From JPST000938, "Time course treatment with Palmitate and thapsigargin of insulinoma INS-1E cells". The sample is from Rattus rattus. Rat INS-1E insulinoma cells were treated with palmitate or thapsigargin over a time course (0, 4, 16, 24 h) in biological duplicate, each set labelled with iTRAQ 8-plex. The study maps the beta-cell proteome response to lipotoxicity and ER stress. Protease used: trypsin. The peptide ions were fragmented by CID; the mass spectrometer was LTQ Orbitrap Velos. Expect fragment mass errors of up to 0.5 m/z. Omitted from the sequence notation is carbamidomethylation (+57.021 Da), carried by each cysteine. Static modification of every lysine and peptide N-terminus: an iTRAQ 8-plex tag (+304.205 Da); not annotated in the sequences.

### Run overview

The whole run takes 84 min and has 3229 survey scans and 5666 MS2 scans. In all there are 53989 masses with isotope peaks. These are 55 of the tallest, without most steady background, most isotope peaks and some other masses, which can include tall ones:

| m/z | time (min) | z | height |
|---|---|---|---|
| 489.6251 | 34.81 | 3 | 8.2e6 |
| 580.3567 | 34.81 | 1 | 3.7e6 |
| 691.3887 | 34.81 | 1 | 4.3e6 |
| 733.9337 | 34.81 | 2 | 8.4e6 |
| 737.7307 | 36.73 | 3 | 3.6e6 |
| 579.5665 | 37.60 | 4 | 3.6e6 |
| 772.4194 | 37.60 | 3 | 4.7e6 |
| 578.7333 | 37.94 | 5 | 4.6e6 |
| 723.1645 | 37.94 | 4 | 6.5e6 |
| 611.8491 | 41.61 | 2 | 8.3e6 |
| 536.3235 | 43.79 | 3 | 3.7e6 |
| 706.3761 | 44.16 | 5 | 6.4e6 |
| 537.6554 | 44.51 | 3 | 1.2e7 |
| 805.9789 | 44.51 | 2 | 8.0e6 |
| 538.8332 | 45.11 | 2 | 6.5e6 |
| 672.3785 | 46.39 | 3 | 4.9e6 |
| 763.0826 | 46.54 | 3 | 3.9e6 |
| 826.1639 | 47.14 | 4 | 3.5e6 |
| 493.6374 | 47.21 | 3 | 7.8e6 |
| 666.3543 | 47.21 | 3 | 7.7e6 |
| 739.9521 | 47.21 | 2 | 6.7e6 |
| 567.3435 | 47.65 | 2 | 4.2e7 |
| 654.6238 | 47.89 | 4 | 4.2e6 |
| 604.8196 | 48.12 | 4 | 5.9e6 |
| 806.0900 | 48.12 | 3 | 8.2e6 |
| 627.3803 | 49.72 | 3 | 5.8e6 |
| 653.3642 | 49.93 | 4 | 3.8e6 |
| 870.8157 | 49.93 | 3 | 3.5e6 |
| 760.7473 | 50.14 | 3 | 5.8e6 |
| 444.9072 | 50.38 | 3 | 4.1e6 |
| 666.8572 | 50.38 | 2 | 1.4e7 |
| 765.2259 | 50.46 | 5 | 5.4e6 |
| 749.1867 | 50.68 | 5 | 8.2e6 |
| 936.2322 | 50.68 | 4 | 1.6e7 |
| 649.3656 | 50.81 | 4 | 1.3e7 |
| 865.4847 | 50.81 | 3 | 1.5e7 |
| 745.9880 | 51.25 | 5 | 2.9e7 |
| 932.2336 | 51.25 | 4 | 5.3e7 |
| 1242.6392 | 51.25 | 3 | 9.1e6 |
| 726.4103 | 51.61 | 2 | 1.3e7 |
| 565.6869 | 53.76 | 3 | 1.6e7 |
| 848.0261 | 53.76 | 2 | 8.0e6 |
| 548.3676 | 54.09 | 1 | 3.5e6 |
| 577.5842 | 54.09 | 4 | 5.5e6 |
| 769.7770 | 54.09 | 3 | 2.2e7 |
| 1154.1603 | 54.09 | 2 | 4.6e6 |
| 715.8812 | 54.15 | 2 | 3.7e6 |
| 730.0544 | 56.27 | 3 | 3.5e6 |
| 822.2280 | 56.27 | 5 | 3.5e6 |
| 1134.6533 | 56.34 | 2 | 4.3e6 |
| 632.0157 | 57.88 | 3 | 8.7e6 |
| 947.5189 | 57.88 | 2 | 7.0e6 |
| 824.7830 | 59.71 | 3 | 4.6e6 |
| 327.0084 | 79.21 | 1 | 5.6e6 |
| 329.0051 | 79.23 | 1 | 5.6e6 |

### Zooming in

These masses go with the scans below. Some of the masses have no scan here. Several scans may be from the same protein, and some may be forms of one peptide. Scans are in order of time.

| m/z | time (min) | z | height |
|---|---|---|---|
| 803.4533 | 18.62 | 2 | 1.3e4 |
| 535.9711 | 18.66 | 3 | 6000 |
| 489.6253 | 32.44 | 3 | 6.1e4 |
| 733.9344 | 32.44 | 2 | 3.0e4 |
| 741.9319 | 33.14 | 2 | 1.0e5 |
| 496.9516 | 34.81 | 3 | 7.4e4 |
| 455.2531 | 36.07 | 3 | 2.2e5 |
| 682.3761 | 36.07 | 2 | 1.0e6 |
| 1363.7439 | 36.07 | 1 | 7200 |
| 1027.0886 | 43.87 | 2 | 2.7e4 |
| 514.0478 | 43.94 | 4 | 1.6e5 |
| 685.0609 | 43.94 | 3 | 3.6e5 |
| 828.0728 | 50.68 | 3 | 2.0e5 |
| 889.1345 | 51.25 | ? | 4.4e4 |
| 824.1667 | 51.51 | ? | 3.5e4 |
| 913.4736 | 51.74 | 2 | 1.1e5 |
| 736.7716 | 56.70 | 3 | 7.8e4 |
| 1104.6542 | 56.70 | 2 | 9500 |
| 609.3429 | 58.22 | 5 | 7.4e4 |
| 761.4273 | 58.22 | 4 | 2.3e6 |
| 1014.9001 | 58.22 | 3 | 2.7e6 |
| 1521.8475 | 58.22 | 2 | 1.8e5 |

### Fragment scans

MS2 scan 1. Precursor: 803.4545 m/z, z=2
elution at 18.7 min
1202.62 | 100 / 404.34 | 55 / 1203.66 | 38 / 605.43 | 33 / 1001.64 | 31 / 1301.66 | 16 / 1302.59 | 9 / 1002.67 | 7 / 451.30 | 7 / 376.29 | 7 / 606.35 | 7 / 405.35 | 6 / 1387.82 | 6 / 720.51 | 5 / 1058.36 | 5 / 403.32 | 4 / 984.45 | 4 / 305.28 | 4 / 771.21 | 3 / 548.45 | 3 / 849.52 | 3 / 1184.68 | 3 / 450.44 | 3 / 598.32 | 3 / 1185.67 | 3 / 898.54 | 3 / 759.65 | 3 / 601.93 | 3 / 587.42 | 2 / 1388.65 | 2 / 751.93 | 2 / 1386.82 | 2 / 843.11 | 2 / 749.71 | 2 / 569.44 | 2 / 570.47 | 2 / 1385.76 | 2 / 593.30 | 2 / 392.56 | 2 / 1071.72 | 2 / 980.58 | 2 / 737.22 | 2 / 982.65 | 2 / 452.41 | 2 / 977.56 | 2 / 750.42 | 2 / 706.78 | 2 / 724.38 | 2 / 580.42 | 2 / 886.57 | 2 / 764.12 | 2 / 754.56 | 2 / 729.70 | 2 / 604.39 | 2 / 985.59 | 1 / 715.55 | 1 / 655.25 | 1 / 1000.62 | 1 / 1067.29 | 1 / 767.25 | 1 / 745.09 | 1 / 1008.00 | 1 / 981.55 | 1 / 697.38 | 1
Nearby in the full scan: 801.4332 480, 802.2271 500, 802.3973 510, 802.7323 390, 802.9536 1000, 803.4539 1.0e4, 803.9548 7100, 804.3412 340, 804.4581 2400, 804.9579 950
Possible sequences:
1) VPQQEDGPK	0.99
From: General transcription factor IIF subunit 1 (Gtf2f1, Q6AY96, Rattus norvegicus)
Peak identities: y1 at 451.30, y2 at 548.45, y3 at 605.43, y4 at 720.51, y5 at 849.52, y8 at 1202.62, y8++ at 601.93, b1 at 404.34, b5 at 886.57, b6 at 1001.64, y3-H2O at 587.42, y8-H2O at 1184.68, a1 at 376.29, b1 M+1 at 405.35, y1 M+1 at 452.41, y3 M+1 at 606.35, b6 M+1 at 1002.67, y8 M+1 at 1203.66

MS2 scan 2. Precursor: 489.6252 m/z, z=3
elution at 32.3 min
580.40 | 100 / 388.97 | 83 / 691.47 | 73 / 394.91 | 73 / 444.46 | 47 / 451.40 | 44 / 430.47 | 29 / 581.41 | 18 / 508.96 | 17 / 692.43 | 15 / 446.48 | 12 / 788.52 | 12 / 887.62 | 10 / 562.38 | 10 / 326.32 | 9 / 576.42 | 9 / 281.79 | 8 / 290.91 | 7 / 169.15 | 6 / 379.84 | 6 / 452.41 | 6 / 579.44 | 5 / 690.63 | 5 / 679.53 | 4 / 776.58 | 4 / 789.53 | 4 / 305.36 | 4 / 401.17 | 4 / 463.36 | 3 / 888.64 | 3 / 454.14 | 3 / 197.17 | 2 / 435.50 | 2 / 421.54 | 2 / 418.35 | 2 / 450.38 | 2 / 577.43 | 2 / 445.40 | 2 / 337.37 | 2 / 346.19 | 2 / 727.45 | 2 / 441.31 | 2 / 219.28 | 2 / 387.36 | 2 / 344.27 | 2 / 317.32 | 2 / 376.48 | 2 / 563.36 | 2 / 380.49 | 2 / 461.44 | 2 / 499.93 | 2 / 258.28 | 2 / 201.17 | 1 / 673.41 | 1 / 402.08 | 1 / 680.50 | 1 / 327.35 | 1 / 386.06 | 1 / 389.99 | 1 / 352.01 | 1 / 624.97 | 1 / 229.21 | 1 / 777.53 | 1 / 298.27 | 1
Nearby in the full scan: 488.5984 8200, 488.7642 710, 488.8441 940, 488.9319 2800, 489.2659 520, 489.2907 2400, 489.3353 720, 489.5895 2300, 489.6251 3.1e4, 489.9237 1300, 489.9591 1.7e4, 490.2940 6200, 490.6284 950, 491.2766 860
Possible sequences:
1) GTLDPVEK	0.98
From: Heat shock cognate 71 kDa protein (Hspa8, P63018, Rattus norvegicus)
Peak identities: y1 at 451.40, y2 at 580.40, y2++ at 290.91, y3 at 679.53, y4 at 776.58, y4++ at 388.97, y5++ at 446.48, b2 at 463.36, b3 at 576.42, b4 at 691.47, b4++ at 346.19, b5 at 788.52, b5++ at 394.91, b6 at 887.62, b6++ at 444.46, b7++ at 508.96, y2-H2O at 562.38, y4-H2O++ at 379.84, b4-H2O++ at 337.37, y1 M+1 at 452.41, y2-H2O M+1 at 563.36, b3 M+1 at 577.43, y2 M+1 at 581.41, y3 M+1 at 680.50, b4 M+1 at 692.43, y4 M+1 at 777.53, b5 M+1 at 789.53, b6 M+1 at 888.64

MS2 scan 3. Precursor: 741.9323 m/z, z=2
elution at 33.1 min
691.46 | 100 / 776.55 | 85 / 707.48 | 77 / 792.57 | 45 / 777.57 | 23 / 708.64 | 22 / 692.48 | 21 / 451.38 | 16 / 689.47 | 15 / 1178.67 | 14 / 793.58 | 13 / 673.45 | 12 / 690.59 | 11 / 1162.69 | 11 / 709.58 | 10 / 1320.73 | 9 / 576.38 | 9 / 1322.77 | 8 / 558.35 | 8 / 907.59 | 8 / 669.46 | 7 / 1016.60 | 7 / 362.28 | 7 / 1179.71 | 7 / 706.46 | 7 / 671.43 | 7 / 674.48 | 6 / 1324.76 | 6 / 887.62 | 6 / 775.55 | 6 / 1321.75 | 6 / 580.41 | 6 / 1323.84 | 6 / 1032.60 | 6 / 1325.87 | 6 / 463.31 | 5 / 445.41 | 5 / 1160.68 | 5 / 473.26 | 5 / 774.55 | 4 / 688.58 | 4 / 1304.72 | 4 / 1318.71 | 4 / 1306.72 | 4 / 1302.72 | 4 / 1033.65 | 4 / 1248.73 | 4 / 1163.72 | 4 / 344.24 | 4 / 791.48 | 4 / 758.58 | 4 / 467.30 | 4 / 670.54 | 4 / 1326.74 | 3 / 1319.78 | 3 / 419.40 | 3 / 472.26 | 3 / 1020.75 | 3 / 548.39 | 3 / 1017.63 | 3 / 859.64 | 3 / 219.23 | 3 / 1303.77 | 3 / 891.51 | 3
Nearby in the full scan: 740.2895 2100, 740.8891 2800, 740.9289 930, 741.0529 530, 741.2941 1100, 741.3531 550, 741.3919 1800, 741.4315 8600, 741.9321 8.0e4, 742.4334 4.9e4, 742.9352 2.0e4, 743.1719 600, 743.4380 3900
Against scan 2, this peptide measures about 16.00 Da heavier. Recurring here: scan 2's b2, b3, b4, y1 and y2. Shifted by that mass: that scan's y4 to 792.57.
Possible sequences:
1) GTLDP[Oxidation]VEK	0.70
From: Heat shock cognate 71 kDa protein (Hspa8, P63018, Rattus norvegicus), if the peptide is right
Peak identities: y1 at 451.38, y2 at 580.41, y4 at 792.57, y5 at 907.59, y6 at 1020.75, b1 at 362.28, b2 at 463.31, b3 at 576.38, b4 at 691.46, b7 at 1032.60, y4-H2O at 774.55, y4-NH3 at 775.55, b3-H2O at 558.35, b4-H2O at 673.45, a3 at 548.39, b4-H2O M+1 at 674.48, b4 M+1 at 692.48, y4 M+1 at 793.58, b7 M+1 at 1033.65

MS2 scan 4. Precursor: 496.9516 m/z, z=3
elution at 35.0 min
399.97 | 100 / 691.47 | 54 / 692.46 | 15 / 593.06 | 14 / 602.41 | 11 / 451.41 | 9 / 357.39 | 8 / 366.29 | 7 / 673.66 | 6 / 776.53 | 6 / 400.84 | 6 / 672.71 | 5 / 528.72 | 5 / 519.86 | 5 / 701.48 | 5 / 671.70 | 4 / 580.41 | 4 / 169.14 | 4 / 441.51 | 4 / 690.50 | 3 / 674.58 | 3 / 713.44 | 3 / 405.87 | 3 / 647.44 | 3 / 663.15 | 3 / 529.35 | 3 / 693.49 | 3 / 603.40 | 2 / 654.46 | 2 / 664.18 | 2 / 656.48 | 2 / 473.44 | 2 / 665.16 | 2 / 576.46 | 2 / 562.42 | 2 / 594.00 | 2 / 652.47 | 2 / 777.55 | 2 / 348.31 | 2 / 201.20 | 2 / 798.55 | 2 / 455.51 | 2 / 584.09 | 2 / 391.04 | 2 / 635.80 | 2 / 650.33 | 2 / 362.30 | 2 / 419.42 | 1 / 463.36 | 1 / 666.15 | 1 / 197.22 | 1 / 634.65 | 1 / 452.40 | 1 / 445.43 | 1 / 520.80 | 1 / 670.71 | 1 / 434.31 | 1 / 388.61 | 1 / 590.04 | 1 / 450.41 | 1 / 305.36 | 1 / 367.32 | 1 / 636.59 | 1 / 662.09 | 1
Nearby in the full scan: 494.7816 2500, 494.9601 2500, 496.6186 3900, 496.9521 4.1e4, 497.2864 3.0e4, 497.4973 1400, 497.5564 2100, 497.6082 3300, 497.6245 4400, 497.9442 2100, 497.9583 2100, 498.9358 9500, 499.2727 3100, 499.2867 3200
Possible sequences:
1) GTLDPVEK with a sodium ion in place of a proton (+21.982 Da); the site is not settled	0.40
From: Heat shock cognate 71 kDa protein (Hspa8, P63018, Rattus norvegicus), if the peptide is right
Peak identities: y1 at 451.41, y2 at 580.41, y4 at 776.53, b3 at 576.46, b4 at 713.44, b4++ at 357.39, b5++ at 405.87, b7++ at 519.86, y2-H2O at 562.42, y1 M+1 at 452.40, y4 M+1 at 777.55

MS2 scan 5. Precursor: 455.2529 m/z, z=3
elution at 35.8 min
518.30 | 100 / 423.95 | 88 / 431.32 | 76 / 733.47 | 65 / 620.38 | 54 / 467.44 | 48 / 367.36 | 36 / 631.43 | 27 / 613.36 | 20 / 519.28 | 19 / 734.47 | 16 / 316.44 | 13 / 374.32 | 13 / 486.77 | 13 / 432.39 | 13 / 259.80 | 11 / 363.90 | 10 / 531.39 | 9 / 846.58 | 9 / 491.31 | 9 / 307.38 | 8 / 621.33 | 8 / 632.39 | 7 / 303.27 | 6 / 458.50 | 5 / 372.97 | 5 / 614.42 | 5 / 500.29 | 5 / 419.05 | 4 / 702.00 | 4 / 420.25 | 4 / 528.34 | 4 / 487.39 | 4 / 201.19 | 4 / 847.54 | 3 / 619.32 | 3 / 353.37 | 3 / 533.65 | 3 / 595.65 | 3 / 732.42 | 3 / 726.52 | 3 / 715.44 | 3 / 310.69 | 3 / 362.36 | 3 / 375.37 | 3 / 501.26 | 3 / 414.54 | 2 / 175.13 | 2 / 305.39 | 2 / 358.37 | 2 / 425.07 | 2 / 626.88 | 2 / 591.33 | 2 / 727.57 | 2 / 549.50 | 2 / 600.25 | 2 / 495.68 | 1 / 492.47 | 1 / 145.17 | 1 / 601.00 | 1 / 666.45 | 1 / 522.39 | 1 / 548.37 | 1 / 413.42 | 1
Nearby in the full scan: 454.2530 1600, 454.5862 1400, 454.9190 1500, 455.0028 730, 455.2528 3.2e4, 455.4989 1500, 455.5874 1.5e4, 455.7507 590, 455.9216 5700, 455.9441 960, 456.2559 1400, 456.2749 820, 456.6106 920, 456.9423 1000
Possible sequences:
1) GEEILSGAQR	0.99
From: Aspartate--tRNA ligase, cytoplasmic (Dars1, P15178, Rattus norvegicus)
Peak identities: y1 at 175.13, y2 at 303.27, y3 at 374.32, y4 at 431.32, y5 at 518.30, y5++ at 259.80, y6 at 631.43, y6++ at 316.44, y7++ at 372.97, b1 at 362.36, b2 at 491.31, b3 at 620.38, b4 at 733.47, b4++ at 367.36, b5 at 846.58, b5++ at 423.95, b6++ at 467.44, b8++ at 531.39, y5-H2O at 500.29, y6-H2O++ at 307.38, y7-H2O at 726.52, y7-H2O++ at 363.90, b4-H2O at 715.44, b7-H2O++ at 486.77, y3 M+1 at 375.37, y4 M+1 at 432.39, b2 M+1 at 492.47, y5 M+1 at 519.28, b3 M+1 at 621.33, y6 M+1 at 632.39, b4 M+1 at 734.47, b5 M+1 at 847.54

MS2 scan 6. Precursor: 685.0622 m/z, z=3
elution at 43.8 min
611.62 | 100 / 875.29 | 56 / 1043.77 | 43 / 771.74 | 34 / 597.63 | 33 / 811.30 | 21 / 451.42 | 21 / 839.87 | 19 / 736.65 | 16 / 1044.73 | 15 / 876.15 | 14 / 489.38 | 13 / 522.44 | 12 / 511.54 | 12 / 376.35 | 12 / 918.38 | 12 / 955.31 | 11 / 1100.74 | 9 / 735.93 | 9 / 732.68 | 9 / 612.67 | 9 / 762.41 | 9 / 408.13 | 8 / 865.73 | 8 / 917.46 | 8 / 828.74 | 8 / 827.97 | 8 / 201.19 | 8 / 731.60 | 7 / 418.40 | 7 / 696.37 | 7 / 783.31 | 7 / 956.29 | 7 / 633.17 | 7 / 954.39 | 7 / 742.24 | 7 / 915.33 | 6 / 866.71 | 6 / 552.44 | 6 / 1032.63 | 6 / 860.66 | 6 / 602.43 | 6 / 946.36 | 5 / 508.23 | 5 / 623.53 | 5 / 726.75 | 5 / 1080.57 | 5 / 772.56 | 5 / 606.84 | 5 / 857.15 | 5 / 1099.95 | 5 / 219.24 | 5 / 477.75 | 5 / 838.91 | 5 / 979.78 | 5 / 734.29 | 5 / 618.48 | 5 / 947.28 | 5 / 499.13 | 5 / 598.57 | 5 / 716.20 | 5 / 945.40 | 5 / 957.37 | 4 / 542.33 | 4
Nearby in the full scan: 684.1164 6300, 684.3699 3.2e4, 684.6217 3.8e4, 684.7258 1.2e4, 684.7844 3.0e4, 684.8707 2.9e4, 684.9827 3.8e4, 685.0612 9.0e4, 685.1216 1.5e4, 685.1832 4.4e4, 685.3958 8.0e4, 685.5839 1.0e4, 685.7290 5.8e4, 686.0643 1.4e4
Possible sequences:
1) AIIEEGDREIATK	0.99
From: DnaJ heat shock protein family (Hsp40) member C13 (Dnajc13, A0A8I6AFJ7, Rattus norvegicus)
Peak identities: y1 at 451.42, y2 at 552.44, y3 at 623.53, y4 at 736.65, y5 at 865.73, y6++ at 511.54, y8++ at 597.63, y10++ at 726.75, y11++ at 783.31, y11+++ at 522.44, y12++ at 839.87, b1 at 376.35, b2 at 489.38, b3 at 602.43, b4 at 731.60, b5 at 860.66, b6 at 917.46, b7 at 1032.63, b10++ at 716.20

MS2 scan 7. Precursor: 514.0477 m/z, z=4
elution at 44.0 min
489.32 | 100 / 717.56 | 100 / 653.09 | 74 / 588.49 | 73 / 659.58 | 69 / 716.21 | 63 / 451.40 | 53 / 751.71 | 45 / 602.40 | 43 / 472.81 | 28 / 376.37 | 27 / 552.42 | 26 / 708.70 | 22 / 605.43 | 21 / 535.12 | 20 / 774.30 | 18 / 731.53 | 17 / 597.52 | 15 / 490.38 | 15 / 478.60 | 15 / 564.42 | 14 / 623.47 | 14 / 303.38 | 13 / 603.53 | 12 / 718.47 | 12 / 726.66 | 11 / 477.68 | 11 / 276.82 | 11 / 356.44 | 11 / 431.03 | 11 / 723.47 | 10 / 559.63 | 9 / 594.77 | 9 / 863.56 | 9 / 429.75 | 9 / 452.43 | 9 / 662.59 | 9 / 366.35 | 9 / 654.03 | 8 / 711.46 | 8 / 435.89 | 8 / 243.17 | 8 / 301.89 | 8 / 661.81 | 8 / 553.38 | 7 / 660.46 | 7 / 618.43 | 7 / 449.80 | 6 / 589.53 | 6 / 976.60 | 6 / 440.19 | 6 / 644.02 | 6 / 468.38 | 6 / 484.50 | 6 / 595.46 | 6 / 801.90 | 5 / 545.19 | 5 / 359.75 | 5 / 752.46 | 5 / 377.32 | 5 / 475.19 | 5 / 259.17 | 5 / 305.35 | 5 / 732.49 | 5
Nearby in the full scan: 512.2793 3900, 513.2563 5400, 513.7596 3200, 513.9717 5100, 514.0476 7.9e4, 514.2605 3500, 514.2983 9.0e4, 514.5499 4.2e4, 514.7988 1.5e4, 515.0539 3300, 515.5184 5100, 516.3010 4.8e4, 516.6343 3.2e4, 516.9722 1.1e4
The same neutral mass as scan 6, at another charge and at about the same time. Shared peaks include that scan's b3, b4, b10++, y1, y2, y3, y8++ and y10++.
Possible sequences:
1) AIIEEGDREIATK	0.99
From: DnaJ heat shock protein family (Hsp40) member C13 (Dnajc13, A0A8I6AFJ7, Rattus norvegicus)
Peak identities: y1 at 451.40, y2 at 552.42, y2++ at 276.82, y3 at 623.47, y8++ at 597.52, y10++ at 726.66, b1 at 376.37, b2 at 489.32, b3 at 602.40, b4 at 731.53, b8++ at 594.77, b9++ at 659.58, b10++ at 716.21, b11++ at 751.71, b12++ at 801.90, y3-H2O at 605.43, y8-H2O++ at 588.49, y9-H2O++ at 653.09, y10-H2O++ at 717.56, b1 M+1 at 377.32, y1 M+1 at 452.43, b2 M+1 at 490.38, y2 M+1 at 553.38, b3 M+1 at 603.53, b4 M+1 at 732.49

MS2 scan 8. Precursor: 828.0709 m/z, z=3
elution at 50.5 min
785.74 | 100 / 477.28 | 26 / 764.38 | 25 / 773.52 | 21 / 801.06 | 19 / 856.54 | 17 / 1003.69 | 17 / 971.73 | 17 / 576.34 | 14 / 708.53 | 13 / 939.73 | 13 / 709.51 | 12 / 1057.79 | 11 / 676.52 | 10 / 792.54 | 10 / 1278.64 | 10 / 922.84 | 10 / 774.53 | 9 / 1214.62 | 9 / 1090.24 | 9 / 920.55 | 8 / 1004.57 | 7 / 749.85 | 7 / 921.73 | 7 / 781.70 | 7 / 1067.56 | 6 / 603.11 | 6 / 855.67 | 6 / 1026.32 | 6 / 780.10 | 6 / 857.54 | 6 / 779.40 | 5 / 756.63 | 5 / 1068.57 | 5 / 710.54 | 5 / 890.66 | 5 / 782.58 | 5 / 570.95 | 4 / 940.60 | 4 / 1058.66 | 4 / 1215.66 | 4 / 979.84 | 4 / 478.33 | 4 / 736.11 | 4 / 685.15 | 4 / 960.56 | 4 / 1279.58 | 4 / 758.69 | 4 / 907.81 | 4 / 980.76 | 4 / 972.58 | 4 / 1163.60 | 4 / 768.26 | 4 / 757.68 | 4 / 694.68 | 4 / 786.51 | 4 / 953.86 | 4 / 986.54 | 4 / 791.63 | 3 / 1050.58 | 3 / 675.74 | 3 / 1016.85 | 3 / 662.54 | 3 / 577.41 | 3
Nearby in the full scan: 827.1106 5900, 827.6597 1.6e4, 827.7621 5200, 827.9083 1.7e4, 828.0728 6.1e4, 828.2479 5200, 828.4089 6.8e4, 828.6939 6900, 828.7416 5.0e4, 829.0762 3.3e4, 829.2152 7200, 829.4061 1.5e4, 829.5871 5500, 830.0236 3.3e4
Possible sequences:
1) GDVPM[Oxidation]TEIDHFM[Dioxidation]PLLMQR	0.70
2) GDVPM[Oxidation]TEIDHFMPLLM[Dioxidation]QR	0.15
From: AP-1 complex subunit mu-2 (Ap1m2, D3ZRP6, Rattus norvegicus)
Peak identities, assuming the first: y7 at 920.55, y8 at 1067.56, y16++ at 1003.69, b2 at 477.28, b3 at 576.34, b8 at 1163.60, b9 at 1278.64, b10++ at 708.53, b2 M+1 at 478.33, b3 M+1 at 577.41, y8 M+1 at 1068.57, b9 M+1 at 1279.58

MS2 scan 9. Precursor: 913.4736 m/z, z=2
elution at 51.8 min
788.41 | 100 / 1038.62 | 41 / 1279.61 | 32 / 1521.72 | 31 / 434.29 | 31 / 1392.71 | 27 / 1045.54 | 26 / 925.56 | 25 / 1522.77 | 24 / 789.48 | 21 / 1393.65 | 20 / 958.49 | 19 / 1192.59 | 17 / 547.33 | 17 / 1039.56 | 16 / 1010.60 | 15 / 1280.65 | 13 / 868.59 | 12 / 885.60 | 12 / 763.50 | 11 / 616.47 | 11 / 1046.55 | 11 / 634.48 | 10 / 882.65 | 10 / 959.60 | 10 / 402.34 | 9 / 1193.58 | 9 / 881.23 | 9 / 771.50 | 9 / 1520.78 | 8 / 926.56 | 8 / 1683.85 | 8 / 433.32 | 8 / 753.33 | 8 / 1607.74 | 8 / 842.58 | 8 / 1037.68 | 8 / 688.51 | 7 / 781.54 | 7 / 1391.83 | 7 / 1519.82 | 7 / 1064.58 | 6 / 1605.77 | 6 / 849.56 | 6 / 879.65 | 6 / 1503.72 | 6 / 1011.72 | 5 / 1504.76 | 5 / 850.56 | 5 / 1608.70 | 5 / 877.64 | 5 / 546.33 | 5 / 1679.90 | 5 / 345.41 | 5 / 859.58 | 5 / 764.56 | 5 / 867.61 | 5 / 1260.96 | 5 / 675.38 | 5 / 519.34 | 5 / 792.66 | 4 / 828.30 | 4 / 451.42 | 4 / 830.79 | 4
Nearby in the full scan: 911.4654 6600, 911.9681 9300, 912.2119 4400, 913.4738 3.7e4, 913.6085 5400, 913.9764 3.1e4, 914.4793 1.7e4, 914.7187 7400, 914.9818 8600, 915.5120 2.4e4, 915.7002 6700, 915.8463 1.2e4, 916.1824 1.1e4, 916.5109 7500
Possible sequences:
1) ELSFSGIPCEGGLR	0.99
From: TBC1 domain family, member 13 (Tbc1d13, A0ABK0LAM5, Rattus norvegicus)
Peak identities: y3 at 345.41, y4 at 402.34, y7 at 788.41, y8++ at 451.42, y9 at 958.49, y10 at 1045.54, y11 at 1192.59, y12 at 1279.61, y13 at 1392.71, b1 at 434.29, b2 at 547.33, b3 at 634.48, b4 at 781.54, b5 at 868.59, b6 at 925.56, b7 at 1038.62, b3-H2O at 616.47, b4-H2O at 763.50, b12-H2O at 1520.78, a2 at 519.34, a4 at 753.33, a7 at 1010.60, b4-H2O M+1 at 764.56, y7 M+1 at 789.48, b6 M+1 at 926.56, y9 M+1 at 959.60, b7 M+1 at 1039.56, y10 M+1 at 1046.55, y11 M+1 at 1193.58, y12 M+1 at 1280.65, y13 M+1 at 1393.65

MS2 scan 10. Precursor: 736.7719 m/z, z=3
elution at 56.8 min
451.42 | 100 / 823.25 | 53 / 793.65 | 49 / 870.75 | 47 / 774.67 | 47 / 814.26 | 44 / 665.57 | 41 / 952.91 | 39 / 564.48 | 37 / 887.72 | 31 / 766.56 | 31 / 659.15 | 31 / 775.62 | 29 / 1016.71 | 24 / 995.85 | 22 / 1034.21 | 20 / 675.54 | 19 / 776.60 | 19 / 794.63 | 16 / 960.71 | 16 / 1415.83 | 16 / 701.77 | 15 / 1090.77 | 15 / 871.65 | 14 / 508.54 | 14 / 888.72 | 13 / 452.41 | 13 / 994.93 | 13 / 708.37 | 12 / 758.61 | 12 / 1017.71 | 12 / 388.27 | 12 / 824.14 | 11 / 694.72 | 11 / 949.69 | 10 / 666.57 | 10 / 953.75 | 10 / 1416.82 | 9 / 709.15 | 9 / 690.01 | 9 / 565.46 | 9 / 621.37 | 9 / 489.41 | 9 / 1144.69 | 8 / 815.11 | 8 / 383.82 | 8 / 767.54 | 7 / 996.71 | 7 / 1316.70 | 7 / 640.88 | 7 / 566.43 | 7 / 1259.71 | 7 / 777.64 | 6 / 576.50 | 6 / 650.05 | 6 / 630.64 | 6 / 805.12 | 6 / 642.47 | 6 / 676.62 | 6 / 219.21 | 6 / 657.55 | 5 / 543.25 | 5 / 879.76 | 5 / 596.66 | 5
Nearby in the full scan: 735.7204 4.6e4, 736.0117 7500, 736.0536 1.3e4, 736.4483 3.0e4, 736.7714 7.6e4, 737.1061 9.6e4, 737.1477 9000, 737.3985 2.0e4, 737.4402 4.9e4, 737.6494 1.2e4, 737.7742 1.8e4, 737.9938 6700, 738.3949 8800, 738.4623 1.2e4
Possible sequences:
1) ALSVVLEQDGVQTLK	0.99
From: HBS1-like protein (Hbs1l, Q6AXM7, Rattus norvegicus)
Peak identities: y1 at 451.42, y2 at 564.48, y3 at 665.57, y4 at 793.65, y6 at 949.69, b2 at 489.41, b3 at 576.50, b4 at 675.54, b5 at 774.67, b6 at 887.72, b7 at 1016.71, b8 at 1144.69, b9 at 1259.71, b9++ at 630.64, b10 at 1316.70, b10++ at 659.15, b11 at 1415.83, b11++ at 708.37, b13++ at 823.25, b14++ at 879.76, y11-H2O++ at 758.61, b4-H2O at 657.55, b9-H2O++ at 621.37, b10-H2O++ at 650.05, b13-H2O++ at 814.26, b14-H2O++ at 870.75, y1 M+1 at 452.41, y2 M+1 at 565.46, y3 M+1 at 666.57, b4 M+1 at 676.62, y4 M+1 at 794.63, b6 M+1 at 888.72, b7 M+1 at 1017.71, b11 M+1 at 1416.82

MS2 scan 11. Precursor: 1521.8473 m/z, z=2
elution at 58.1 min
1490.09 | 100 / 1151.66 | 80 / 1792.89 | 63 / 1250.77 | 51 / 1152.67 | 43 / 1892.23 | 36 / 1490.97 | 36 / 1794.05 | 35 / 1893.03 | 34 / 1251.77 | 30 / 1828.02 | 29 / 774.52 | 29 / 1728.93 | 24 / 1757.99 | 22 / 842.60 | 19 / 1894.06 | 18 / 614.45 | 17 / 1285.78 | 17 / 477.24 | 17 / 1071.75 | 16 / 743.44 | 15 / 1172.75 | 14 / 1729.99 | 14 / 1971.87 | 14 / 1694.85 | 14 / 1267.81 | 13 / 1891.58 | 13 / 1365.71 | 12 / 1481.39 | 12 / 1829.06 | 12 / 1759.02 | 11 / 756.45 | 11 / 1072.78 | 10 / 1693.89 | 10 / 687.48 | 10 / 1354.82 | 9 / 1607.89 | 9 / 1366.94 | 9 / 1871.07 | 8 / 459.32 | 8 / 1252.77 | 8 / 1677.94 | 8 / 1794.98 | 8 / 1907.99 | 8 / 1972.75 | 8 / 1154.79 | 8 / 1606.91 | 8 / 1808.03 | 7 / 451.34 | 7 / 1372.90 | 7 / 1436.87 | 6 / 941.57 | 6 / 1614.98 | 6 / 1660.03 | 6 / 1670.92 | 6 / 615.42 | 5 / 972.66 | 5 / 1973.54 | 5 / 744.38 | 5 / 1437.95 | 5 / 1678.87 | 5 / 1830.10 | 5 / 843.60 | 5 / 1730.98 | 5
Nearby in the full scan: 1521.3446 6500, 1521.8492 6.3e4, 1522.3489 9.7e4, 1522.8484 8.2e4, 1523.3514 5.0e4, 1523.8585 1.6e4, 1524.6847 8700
Possible sequences:
1) ATPLSPTVTLSM[Oxidation]SADVPLVVEYK	0.99
From: Proliferating cell nuclear antigen (Pcna, P04961, Rattus norvegicus)
Peak identities: y1 at 451.34, y2 at 614.45, y3 at 743.44, y4 at 842.60, y5 at 941.57, y7 at 1151.66, y8 at 1250.77, y9 at 1365.71, y10 at 1436.87, y12 at 1670.92, y13 at 1757.99, y14 at 1871.07, y15 at 1971.87, b2 at 477.24, b4 at 687.48, b5 at 774.52, b7 at 972.66, b8 at 1071.75, b9 at 1172.75, b10 at 1285.78, b11 at 1372.90, b13 at 1606.91, b14 at 1677.94, b15 at 1792.89, b16 at 1892.23, b2-H2O at 459.32, b5-H2O at 756.45, b9-H2O at 1154.79, b10-H2O at 1267.81, b11-H2O at 1354.82, b14-H2O at 1660.03, y2 M+1 at 615.42, y3 M+1 at 744.38, b8 M+1 at 1072.78, y7 M+1 at 1152.67, y8 M+1 at 1251.77, y10 M+1 at 1437.95, b13 M+1 at 1607.89, b14 M+1 at 1678.87, y13 M+1 at 1759.02, b15 M+1 at 1794.05, b16 M+1 at 1893.03, y15 M+1 at 1972.75

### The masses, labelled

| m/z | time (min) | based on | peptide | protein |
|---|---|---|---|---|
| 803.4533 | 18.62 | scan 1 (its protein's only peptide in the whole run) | VPQQEDGPK | Gtf2f1 (rests on one peptide) |
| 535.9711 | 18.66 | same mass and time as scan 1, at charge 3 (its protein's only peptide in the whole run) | VPQQEDGPK | Gtf2f1 (rests on one peptide) |
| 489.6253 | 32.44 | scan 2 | GTLDPVEK | Hspa8 |
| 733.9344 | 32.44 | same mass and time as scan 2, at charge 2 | GTLDPVEK | Hspa8 |
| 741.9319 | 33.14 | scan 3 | GTLDP[Oxidation]VEK (uncertain) | Hspa8, if the peptide is right |
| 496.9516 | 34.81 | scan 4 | GTLDPVEK, carrying a sodium ion in place of a proton (+21.982 Da) at an undetermined site (only a guess) | Hspa8, if the peptide is right |
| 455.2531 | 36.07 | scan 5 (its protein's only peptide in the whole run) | GEEILSGAQR | Dars1 (rests on one peptide) |
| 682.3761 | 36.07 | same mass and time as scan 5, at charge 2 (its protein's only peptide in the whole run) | GEEILSGAQR | Dars1 (rests on one peptide) |
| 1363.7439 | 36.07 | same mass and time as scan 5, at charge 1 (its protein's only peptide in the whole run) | GEEILSGAQR | Dars1 (rests on one peptide) |
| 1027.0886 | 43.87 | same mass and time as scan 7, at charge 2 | AIIEEGDREIATK | Dnajc13 |
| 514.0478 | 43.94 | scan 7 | AIIEEGDREIATK | Dnajc13 |
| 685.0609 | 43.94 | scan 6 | AIIEEGDREIATK | Dnajc13 |
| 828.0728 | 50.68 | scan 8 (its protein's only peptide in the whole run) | GDVPM[Oxidation]TEIDHFM[Dioxidation]PLLMQR (site uncertain) | Ap1m2 (rests on one peptide) |
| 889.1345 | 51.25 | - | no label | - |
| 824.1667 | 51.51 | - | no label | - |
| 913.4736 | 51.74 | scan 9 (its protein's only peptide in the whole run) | ELSFSGIPCEGGLR | Tbc1d13 (rests on one peptide) |
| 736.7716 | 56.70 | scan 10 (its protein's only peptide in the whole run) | ALSVVLEQDGVQTLK | Hbs1l (rests on one peptide) |
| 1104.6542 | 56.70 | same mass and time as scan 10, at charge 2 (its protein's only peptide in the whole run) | ALSVVLEQDGVQTLK | Hbs1l (rests on one peptide) |
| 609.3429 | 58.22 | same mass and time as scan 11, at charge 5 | ATPLSPTVTLSM[Oxidation]SADVPLVVEYK | Pcna |
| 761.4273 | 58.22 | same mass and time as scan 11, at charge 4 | ATPLSPTVTLSM[Oxidation]SADVPLVVEYK | Pcna |
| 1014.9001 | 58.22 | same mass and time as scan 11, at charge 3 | ATPLSPTVTLSM[Oxidation]SADVPLVVEYK | Pcna |
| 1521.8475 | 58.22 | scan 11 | ATPLSPTVTLSM[Oxidation]SADVPLVVEYK | Pcna |